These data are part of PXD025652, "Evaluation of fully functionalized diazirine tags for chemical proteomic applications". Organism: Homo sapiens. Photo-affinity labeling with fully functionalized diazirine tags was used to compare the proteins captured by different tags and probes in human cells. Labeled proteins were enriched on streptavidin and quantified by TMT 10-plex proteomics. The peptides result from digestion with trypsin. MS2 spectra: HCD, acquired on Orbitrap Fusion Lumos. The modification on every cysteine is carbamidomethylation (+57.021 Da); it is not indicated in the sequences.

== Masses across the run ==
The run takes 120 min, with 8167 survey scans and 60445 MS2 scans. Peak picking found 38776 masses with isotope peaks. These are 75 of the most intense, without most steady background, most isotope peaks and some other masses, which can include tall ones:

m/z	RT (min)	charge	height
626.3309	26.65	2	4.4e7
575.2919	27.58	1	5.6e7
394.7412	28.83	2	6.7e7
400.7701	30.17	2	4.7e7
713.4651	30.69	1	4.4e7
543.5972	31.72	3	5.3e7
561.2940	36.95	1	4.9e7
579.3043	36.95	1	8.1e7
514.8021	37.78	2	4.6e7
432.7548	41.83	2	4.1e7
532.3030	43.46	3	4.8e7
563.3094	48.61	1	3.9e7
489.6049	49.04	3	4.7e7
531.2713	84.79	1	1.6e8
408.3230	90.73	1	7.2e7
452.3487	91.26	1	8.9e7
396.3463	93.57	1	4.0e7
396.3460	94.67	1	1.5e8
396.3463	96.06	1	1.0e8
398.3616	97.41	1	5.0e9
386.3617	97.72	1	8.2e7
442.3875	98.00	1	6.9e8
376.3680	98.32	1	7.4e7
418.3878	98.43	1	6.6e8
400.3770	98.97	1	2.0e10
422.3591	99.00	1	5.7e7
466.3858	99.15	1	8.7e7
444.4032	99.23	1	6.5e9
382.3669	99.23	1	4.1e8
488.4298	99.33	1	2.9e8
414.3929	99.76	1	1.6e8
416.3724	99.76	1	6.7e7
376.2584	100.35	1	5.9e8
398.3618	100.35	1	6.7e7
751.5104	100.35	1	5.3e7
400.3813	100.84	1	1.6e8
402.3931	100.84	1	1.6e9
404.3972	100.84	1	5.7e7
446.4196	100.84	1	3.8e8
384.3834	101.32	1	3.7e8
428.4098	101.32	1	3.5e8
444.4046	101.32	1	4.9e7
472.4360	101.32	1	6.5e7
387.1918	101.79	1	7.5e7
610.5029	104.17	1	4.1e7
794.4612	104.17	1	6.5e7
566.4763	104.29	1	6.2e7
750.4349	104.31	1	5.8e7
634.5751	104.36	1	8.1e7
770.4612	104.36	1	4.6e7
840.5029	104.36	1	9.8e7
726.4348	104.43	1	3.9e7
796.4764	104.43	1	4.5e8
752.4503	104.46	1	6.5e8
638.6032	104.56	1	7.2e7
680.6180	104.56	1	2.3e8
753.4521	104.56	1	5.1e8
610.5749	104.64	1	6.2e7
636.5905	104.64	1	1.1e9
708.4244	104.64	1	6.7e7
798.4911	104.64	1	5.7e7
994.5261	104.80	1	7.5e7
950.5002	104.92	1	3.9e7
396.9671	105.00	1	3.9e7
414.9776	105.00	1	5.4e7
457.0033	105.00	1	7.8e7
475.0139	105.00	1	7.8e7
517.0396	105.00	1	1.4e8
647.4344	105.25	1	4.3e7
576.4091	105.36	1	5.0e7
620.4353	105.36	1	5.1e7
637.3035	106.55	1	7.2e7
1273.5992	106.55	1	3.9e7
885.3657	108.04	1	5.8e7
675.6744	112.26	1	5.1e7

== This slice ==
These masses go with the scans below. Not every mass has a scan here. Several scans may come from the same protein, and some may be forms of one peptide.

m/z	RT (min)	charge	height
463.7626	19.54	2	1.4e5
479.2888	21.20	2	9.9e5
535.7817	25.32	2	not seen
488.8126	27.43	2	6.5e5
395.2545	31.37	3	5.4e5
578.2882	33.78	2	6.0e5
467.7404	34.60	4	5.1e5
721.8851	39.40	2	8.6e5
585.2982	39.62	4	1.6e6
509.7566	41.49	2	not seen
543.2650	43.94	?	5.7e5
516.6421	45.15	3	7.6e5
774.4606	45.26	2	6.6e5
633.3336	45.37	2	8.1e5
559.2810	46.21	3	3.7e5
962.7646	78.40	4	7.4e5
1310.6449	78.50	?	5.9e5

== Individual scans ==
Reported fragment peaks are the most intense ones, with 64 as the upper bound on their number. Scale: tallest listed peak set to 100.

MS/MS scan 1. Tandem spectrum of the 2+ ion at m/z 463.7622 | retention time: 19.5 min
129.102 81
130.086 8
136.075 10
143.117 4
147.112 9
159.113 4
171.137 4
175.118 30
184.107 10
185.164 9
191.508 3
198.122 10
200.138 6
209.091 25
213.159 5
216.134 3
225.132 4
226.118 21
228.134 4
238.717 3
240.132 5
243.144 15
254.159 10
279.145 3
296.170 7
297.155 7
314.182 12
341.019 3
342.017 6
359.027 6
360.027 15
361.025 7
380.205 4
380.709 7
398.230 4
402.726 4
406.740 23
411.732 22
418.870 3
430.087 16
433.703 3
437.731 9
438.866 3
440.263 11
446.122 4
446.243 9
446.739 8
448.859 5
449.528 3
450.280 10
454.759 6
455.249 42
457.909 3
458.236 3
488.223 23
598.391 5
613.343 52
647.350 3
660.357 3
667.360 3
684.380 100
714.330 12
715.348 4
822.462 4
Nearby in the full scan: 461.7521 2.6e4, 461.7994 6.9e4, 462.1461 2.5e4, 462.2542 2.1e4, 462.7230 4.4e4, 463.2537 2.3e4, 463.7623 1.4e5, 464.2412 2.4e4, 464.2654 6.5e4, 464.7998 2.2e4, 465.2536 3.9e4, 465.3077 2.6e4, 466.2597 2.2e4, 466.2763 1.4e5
Ion assignments: y1 +R 175.118, y3 +FK 450.280, y4 +Y 613.343, y5 +A 684.380, y6²⁺ +K 406.740, b2 +NK 243.144, b3 +A 314.182, y5-NH3 667.360, y6-NH3²⁺ 398.230, b2-H2O 225.132, b2-NH3 226.118, b3-H2O 296.170, b3-NH3 297.155, p-H2O²⁺ 454.759, p-NH3²⁺ 455.249, internal KA 200.138, imm. Y 136.075
Putative peptide: NKAYFKR (0.95)
Source protein: Large ribosomal subunit protein uL18 (RPL5, P46777)

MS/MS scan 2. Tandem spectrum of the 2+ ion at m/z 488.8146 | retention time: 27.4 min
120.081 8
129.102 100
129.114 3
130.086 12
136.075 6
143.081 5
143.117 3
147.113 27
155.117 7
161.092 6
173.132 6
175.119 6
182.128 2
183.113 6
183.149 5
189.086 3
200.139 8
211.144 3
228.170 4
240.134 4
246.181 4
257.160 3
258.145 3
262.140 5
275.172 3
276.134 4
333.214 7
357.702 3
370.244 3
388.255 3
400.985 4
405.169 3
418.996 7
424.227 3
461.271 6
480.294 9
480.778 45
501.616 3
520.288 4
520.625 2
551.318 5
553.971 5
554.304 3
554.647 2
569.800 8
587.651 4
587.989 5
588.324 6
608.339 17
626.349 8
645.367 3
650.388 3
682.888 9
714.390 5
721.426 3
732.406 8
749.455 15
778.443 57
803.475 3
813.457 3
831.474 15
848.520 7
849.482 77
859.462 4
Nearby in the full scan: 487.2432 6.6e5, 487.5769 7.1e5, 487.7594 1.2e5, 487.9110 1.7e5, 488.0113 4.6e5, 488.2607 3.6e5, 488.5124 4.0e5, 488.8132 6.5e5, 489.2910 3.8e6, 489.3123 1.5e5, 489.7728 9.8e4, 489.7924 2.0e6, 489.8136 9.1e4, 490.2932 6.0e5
Ion assignments: y1 +K 147.113, y2 +Q 275.172, y3 +L 388.255, y4 +Y 551.318, y5 +V 650.388, y6 +V 749.455, y7 +V 848.520, b2 +KV 228.170, y1-H2O 129.102, y1-NH3 130.086, y2-H2O 257.160, y2-NH3 258.145, y3-H2O 370.244, b2-NH3 211.144, p-NH3²⁺ 480.294, imm. Y 136.075
Putative peptide: KVVVYLQK (0.99)
Source protein: Dipeptidyl peptidase 1 (CTSC, P53634)

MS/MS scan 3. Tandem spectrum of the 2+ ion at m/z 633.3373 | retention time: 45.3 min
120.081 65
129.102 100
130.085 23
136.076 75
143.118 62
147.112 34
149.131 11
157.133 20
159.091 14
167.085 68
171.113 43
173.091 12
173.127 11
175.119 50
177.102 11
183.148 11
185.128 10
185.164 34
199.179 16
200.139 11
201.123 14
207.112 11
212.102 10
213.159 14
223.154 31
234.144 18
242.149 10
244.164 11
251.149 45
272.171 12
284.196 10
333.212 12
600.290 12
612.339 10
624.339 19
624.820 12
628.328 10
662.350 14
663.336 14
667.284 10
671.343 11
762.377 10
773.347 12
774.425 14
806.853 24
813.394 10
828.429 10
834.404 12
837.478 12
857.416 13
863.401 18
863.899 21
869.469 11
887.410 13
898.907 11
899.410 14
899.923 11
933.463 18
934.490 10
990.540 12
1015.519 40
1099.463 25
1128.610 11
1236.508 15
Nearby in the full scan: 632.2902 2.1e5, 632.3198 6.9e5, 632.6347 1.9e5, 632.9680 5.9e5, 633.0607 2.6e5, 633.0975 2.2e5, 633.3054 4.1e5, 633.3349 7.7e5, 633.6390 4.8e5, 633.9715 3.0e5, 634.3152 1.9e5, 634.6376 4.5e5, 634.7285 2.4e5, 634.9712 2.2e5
Ion assignments: y1 +K 147.112, y2 +S 234.144, y3 +V 333.212, y8 1015.519, y9 +L 1128.610, b2 +HL 251.149, b5 +FCL 671.343, b6 +Y 834.404, b7 +V 933.463, y1-H2O 129.102, y1-NH3 130.085, a2 223.154, p-H2O²⁺ 624.339, p-NH3²⁺ 624.820, imm. F 120.081, imm. Y 136.076
Putative peptide: HLFCLYVVSK (0.99)
Source protein: Carnitine O-palmitoyltransferase 1, liver isoform (CPT1A, P50416)

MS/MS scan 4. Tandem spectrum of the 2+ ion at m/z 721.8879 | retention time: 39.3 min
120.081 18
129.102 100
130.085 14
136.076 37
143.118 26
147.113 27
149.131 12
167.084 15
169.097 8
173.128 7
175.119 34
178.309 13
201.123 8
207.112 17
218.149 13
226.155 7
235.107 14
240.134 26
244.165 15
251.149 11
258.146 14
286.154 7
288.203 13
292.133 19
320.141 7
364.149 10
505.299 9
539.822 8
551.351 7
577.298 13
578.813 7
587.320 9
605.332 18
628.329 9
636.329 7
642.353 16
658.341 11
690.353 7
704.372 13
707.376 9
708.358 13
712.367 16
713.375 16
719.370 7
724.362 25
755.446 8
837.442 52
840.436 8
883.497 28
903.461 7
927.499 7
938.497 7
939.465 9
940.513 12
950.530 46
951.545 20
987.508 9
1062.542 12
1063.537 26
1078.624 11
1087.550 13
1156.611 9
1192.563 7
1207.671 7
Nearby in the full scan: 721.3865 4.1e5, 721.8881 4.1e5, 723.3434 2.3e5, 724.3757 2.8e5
Ion assignments: y1 +R 175.119, y5 577.298, y6 +F 724.362, y7 +L 837.442, y8 +I 950.530, y9 +K 1078.624, y9²⁺ 539.822, y10 +E 1207.671, b2 +AY 235.107, b3 +E 364.149, b5 +KI 605.332, b5-H2O 587.320, a2 207.112, imm. F 120.081, imm. Y 136.076
Putative peptide: AYEKILFTEATR at M+1 (0.99)
Source protein: 26S proteasome non-ATPase regulatory subunit 8 (PSMD8, P48556)

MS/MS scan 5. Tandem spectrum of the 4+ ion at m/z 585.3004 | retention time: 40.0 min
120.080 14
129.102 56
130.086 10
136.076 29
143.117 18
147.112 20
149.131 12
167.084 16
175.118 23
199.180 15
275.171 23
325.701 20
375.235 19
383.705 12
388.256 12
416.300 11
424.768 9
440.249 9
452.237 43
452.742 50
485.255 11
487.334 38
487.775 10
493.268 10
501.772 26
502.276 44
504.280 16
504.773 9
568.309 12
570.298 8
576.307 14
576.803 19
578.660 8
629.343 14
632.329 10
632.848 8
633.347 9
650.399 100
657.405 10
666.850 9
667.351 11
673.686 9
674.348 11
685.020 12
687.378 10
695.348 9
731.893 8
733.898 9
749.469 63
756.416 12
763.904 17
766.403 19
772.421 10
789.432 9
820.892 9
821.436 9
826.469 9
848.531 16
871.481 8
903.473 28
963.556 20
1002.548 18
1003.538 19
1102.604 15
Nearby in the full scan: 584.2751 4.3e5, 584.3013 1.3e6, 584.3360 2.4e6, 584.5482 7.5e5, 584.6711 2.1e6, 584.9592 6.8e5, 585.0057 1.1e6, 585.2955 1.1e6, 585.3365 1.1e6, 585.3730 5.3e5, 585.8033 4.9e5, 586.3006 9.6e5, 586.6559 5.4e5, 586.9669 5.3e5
Ion assignments: y1 +K 147.112, y2 +Q 275.171, y3 +L 388.256, y5 +VY 650.399, y5²⁺ 325.701, y6 +V 749.469, y6²⁺ 375.235, y7 +V 848.531, y7²⁺ 424.768, y1-H2O 129.102, y1-NH3 130.086, imm. Y 136.076
Putative peptide: DVN[Deamidated]CSVM[Oxidation]GPQEKKVVVYLQK (0.30); DVNCSVM[Oxidation]GPQEKKVVVYLQK at M+1 (0.30); DVNCSVM[Oxidation]GPQ[Deamidated]EKKVVVYLQK (0.05); none of these (0.35)
Source protein: Dipeptidyl peptidase 1 (CTSC, P53634), if the peptide is right

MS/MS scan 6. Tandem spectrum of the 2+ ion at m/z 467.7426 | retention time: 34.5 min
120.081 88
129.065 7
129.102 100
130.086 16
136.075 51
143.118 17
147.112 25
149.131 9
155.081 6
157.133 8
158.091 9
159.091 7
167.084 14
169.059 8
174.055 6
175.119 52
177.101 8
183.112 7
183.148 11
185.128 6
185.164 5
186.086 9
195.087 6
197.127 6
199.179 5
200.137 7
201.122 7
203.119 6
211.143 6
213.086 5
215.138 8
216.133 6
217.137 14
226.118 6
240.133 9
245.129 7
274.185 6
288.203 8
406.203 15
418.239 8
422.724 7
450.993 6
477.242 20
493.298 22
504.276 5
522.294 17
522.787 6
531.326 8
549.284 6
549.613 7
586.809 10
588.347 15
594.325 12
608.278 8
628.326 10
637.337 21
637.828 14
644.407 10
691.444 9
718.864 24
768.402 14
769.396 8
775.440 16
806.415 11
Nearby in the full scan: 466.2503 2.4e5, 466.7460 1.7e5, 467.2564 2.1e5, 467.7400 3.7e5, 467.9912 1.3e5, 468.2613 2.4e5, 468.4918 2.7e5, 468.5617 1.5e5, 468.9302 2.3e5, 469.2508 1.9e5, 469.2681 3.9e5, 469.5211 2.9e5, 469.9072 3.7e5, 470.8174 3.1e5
Ion assignments: none
Putative peptide: unassigned

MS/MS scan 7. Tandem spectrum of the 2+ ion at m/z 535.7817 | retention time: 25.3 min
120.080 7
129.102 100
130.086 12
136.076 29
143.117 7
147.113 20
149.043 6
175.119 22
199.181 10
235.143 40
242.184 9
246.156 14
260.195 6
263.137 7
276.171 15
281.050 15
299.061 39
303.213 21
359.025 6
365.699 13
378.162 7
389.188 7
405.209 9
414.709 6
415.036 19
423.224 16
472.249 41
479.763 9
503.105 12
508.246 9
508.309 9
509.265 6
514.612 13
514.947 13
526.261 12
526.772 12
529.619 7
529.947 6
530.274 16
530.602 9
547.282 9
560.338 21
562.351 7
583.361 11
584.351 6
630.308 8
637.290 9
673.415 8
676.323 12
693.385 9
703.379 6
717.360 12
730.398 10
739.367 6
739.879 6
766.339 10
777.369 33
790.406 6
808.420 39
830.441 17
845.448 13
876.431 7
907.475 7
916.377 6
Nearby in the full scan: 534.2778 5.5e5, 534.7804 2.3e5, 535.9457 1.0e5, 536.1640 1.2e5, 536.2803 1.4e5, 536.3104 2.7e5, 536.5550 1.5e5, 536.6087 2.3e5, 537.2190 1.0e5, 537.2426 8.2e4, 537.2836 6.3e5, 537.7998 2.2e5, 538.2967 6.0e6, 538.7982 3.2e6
Ion assignments: y1 +K 147.113, y5 562.351, y6 +M 693.385, y7 +D 808.420, y8 +V 907.475, b2 +YV 263.137, b3 +D 378.162, y1-H2O 129.102, y1-NH3 130.086, y7-H2O 790.406, a2 235.143, p-H2O²⁺ 526.772, imm. Y 136.076
Putative peptide: YVDMSVKTK (0.99)
Source protein: ATP synthase peripheral stalk subunit OSCP, mitochondrial (ATP5PO, P48047)
Probably mixed in: KGVAINM[Oxidation]VTEEDKR (3+), giving y1 175.119, y2 303.213, y4 547.282, y5 676.323, y6 777.369, y7 876.431

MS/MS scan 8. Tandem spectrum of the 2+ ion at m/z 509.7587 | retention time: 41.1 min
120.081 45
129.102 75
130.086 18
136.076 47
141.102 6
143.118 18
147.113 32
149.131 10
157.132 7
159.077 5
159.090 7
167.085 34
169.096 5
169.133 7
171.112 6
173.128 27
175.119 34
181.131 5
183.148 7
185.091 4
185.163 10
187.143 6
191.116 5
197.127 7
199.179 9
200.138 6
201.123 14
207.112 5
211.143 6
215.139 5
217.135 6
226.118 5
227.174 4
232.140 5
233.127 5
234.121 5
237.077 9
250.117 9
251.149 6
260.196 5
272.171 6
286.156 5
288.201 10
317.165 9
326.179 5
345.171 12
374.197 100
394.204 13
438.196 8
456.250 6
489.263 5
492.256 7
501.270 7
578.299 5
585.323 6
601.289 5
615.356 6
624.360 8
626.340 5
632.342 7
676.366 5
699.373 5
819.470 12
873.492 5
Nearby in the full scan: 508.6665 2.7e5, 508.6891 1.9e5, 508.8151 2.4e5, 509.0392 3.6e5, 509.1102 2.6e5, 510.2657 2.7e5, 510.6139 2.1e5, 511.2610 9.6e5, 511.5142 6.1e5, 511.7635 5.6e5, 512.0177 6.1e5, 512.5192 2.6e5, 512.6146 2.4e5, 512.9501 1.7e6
Ion assignments: none
Putative peptide: no peptide assigned

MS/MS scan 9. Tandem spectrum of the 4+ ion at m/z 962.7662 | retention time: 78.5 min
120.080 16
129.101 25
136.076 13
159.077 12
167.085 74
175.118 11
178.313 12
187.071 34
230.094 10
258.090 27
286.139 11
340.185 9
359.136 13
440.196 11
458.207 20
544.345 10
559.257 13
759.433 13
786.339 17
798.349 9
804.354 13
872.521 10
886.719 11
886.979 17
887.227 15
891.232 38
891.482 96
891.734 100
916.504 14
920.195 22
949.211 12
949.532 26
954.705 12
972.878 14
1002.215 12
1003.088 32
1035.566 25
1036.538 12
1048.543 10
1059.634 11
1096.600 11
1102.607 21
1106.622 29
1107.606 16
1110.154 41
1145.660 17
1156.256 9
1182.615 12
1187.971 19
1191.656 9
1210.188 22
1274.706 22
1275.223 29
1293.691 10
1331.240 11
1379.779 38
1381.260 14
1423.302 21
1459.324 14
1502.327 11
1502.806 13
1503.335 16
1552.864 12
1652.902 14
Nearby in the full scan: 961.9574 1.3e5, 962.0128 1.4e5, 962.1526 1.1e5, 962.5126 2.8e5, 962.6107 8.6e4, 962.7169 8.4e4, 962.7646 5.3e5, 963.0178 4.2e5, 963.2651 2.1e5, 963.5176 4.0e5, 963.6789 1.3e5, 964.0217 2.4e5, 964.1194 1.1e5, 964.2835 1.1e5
Ion assignments: y5 544.345, y7 +SQ 759.433, y8 +L 872.521, y10 +SF 1106.622, y18²⁺ 1003.088, y19²⁺ +L 1059.634, y20²⁺ +T 1110.154, y21²⁺ +A 1145.660, y22²⁺ +E 1210.188, y23²⁺ +E 1274.706, y24²⁺ +L 1331.240, y25²⁺ +P 1379.779, y25³⁺ 920.195, y26²⁺ +S 1423.302, y26³⁺ 949.211, y27³⁺ +A 972.878, y28²⁺ +S 1502.327, y29²⁺ +T 1552.864, y29³⁺ 1035.566, y31²⁺ +TV 1652.902, y33³⁺ +PC 1187.971, y33⁴⁺ 891.232, b2 +GE 187.071, b3 +V 286.139, y1-H2O 129.101, a2 159.077, internal PLE 340.185, internal PCT 359.136, internal VPCT 458.207, imm. F 120.080, y33⁴⁺ isotope 891.482, y33⁴⁺ 2nd isotope 891.734
Putative peptide: GEVPCTVTSASPLEEATLSELKTVLKSFLSQGQVLK at M+1 (0.99)
Source protein: ATP synthase peripheral stalk subunit OSCP, mitochondrial (ATP5PO, P48047)

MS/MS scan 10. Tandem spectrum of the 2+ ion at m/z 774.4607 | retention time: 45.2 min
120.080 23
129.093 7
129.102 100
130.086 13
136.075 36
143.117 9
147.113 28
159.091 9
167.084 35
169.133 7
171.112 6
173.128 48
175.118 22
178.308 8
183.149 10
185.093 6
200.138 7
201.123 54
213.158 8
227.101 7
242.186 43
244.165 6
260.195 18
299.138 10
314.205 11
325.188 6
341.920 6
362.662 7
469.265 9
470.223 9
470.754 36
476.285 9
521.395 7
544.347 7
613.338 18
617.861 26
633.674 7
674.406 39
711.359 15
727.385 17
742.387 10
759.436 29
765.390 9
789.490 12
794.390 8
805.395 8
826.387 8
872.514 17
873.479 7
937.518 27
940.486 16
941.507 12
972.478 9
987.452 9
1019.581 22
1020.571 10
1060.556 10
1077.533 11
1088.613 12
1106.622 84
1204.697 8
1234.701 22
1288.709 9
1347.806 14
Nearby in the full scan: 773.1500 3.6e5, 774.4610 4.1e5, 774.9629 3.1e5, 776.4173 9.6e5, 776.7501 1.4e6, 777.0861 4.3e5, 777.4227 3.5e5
Ion assignments: y1 +K 147.113, y2 +L 260.195, y5 +GQV 544.347, y7 +SQ 759.436, y8 +L 872.514, y9 +F 1019.581, y10 +S 1106.622, y11 +K 1234.701, y11²⁺ 617.861, y12 +L 1347.806, y12²⁺ 674.406, b2 +TV 201.123, b3 +L 314.205, b7 789.490, b12 1288.709, y1-H2O 129.102, y1-NH3 130.086, y2-H2O 242.186, y10-H2O 1088.613, a2 173.128, internal VL 213.158, internal LKSF 476.285, imm. F 120.080
Putative peptide: TVLKSFLSQGQVLK (0.99)
Source protein: ATP synthase peripheral stalk subunit OSCP, mitochondrial (ATP5PO, P48047)

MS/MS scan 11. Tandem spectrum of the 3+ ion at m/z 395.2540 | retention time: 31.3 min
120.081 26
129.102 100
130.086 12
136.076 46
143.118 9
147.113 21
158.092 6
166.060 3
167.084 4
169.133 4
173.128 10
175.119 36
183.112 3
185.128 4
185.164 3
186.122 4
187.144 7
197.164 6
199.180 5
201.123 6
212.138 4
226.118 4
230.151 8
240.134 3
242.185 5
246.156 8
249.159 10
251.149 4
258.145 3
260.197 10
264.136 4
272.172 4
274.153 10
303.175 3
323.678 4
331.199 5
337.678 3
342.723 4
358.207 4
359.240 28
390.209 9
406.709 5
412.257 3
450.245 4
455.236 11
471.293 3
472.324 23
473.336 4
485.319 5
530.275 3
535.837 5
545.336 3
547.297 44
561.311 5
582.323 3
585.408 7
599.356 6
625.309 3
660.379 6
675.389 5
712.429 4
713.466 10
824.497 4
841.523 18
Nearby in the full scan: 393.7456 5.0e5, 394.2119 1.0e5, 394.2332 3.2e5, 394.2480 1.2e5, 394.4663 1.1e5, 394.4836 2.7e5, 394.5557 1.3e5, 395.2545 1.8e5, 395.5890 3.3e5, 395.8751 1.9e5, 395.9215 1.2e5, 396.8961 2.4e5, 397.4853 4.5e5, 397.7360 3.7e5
Ion assignments: y1 +R 175.119, y2 +A 246.156, y3 +L 359.240, y4 +I 472.324, y5 +L 585.408, y6 +Q 713.466, y7 +Q 841.523, y9²⁺ +TK 535.837, b4 471.293, b5 +Q 599.356, b6 +L 712.429, y1-NH3 158.092, y7-NH3 824.497, b5-NH3 582.323, a2 187.144, internal TKQ 358.207
Putative peptide: LTKQQLILAR (0.99)
Source protein: 26S proteasome non-ATPase regulatory subunit 8 (PSMD8, P48556)

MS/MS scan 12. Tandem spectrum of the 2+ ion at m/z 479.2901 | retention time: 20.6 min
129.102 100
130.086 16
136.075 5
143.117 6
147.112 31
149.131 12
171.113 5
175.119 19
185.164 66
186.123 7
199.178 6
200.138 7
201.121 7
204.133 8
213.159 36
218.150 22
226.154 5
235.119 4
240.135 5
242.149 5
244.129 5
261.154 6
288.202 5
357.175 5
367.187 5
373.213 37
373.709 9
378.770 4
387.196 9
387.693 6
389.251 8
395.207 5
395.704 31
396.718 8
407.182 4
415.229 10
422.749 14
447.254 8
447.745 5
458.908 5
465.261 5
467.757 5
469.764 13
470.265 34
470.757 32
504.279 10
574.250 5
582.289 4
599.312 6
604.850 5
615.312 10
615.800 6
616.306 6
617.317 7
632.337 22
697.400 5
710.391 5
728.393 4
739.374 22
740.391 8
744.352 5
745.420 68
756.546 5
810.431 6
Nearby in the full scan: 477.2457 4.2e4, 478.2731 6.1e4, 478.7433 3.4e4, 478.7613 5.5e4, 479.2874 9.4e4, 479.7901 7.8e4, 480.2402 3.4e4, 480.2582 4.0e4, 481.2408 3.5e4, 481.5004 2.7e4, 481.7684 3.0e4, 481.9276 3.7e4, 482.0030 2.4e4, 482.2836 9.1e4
Ion assignments: y1 +K 147.112, y2 +N 261.154, y3 +K 389.251, y4 +D 504.279, y5 +Q 632.337, y6 +I 745.420, y6²⁺ 373.213, y7²⁺ +V 422.749, b2 +LV 213.159, y1-H2O 129.102, y1-NH3 130.086, y2-NH3 244.129, y5-NH3 615.312, y6-NH3 728.393, a2 185.164, internal IQD 357.175
Putative peptide: LVIQDKNK (0.99)
Source protein: Large ribosomal subunit protein uL18 (RPL5, P46777)

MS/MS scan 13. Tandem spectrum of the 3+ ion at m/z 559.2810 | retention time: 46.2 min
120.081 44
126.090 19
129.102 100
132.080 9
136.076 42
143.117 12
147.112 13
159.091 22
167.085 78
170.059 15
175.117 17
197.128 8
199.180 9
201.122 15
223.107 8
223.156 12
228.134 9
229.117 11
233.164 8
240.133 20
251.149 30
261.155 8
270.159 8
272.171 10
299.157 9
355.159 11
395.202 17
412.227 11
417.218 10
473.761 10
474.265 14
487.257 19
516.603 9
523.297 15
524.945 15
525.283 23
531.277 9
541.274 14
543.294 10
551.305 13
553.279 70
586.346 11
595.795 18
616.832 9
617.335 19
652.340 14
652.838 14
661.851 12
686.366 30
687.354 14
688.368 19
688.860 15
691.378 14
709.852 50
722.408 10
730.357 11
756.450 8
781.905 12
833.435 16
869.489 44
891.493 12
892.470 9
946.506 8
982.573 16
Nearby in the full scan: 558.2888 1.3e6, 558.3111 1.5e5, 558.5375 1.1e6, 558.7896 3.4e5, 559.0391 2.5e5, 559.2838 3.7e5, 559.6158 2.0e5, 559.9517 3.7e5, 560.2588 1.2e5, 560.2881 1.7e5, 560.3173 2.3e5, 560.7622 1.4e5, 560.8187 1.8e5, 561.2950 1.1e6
Ion assignments: y1 +R 175.117, y3 +YG 395.202, y4 +K 523.297, y5 +Y 686.366, y6 +F 833.435, y6²⁺ 417.218, y7 +L 946.506, y7²⁺ 473.761, y8²⁺ +D 531.277, y9²⁺ +E 595.795, y10²⁺ +L 652.340, y11²⁺ +D 709.852, b2-H2O 240.133, b3-H2O 355.159, p-H2O³⁺ 553.279, imm. F 120.081, imm. Y 136.076, y10²⁺ isotope 652.838
Putative peptide: EKDLEDLFYKYGR (0.99)
Source protein: Serine/arginine-rich splicing factor 9 (SRSF9, Q13242)

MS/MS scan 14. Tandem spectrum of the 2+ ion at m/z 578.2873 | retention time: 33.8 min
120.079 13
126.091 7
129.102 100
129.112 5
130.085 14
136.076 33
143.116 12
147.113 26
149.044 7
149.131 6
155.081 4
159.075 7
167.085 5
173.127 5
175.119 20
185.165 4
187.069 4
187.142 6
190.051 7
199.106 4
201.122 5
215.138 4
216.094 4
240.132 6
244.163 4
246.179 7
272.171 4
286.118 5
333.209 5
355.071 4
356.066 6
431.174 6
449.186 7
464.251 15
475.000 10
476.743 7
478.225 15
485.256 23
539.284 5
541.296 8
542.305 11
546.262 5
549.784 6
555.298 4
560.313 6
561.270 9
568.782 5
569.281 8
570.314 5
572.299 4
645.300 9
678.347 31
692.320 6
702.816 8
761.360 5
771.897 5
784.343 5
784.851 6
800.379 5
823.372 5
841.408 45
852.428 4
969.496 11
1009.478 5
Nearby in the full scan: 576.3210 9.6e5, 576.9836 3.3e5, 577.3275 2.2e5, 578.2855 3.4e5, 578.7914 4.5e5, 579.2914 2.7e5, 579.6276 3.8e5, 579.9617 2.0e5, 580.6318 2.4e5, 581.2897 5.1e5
Ion assignments: y1 +K 147.113, y2 +V 246.179, y3 +S 333.209, y4 +M 464.251, y6 +VD 678.347, y7 +Y 841.408, y8 +K 969.496, y8²⁺ 485.256, y9²⁺ +E 549.784, b2 +GE 187.069, b4 +KY 478.225, b6 +VD 692.320, b7 +M 823.372, b9 +SV 1009.478, y1-H2O 129.102, y1-NH3 130.085, y5-H2O 561.270, y8-NH3²⁺ 476.743, a2 159.075, p-H2O²⁺ 569.281, imm. Y 136.076
Putative peptide: GEKYVDMSVK (0.99)
Source protein: ATP synthase peripheral stalk subunit OSCP, mitochondrial (ATP5PO, P48047)

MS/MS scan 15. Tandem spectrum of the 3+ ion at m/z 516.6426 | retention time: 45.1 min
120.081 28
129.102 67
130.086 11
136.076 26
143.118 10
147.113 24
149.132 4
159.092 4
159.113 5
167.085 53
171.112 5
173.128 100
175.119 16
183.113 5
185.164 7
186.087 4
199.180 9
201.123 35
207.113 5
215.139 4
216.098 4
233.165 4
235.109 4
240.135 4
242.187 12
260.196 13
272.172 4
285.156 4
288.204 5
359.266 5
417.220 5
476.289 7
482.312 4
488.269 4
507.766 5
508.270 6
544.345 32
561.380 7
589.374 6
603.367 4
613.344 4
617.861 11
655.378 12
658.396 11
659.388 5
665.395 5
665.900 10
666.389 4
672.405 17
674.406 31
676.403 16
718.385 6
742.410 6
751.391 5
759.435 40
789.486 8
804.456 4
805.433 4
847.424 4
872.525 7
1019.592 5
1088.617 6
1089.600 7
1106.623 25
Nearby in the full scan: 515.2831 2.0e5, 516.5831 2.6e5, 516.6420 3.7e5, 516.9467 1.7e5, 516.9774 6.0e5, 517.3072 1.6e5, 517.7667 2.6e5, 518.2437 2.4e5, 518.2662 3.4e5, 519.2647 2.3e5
Same neutral mass as scan 10, at another charge and at about the same time. The peaks in common include scan 10's y2, y5, y7, y8, y9, y10, y11²⁺ and y12²⁺.
Ion assignments: y1 +K 147.113, y2 +L 260.196, y3 +V 359.266, y5 +GQ 544.345, y6 +Q 672.405, y7 +S 759.435, y8 +L 872.525, y9 +F 1019.592, y10 +S 1106.623, y11²⁺ +K 617.861, y12²⁺ +L 674.406, b2 +TV 201.123, b6 676.403, b7 +L 789.486, y1-H2O 129.102, y1-NH3 130.086, y2-H2O 242.187, y6-NH3 655.378, y7-NH3 742.410, y10-H2O 1088.617, y10-NH3 1089.600, y12-H2O²⁺ 665.395, b2-H2O 183.113, b6-H2O 658.396, a2 173.128, internal QG 186.087, internal SF-CO 207.113, internal SQ 216.098, internal SF 235.109, internal GQV 285.156, internal LKSF 476.289, imm. F 120.081
Putative peptide: TVLKSFLSQGQVLK (0.99)
Source protein: ATP synthase peripheral stalk subunit OSCP, mitochondrial (ATP5PO, P48047)

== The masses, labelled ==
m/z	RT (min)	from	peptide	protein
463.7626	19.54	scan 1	NKAYFKR	RPL5
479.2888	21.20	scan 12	LVIQDKNK	RPL5
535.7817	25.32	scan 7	YVDMSVKTK	ATP5PO
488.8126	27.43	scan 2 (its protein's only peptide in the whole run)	KVVVYLQK	CTSC (rests on one peptide)
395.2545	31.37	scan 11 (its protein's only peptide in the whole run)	LTKQQLILAR	PSMD8 (rests on one peptide)
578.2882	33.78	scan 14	GEKYVDMSVK	ATP5PO
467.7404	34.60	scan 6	unassigned	-
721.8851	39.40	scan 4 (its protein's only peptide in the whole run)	AYEKILFTEATR at M+1	PSMD8 (rests on one peptide)
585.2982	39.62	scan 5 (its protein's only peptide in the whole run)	DVN[Deamidated]CSVM[Oxidation]GPQEKKVVVYLQK (only a guess)	CTSC, if the peptide is right (rests on one peptide)
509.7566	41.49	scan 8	unassigned	-
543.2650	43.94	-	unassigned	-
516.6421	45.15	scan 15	TVLKSFLSQGQVLK	ATP5PO
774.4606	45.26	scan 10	TVLKSFLSQGQVLK	ATP5PO
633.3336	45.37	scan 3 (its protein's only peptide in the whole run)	HLFCLYVVSK	CPT1A (rests on one peptide)
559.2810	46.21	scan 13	EKDLEDLFYKYGR	SRSF9
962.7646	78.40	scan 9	GEVPCTVTSASPLEEATLSELKTVLKSFLSQGQVLK at M+1	ATP5PO
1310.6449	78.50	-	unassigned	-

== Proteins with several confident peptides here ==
- Scans 1 and 12: 2 peptides of Large ribosomal subunit protein uL18 (RPL5, P46777). These scans cover residues 9-15 and 36-43 of its 297 residues.
- Scans 4 and 11: 2 peptides of 26S proteasome non-ATPase regulatory subunit 8 (PSMD8, P48556). These scans cover residues 136-145 and 278-289 of its 350 residues.
- Scans 7, 9, 10, 14 and 15: 4 peptides of ATP synthase peripheral stalk subunit OSCP, mitochondrial (ATP5PO, P48047). These scans cover residues 137-172 and 190-201 of its 213 residues.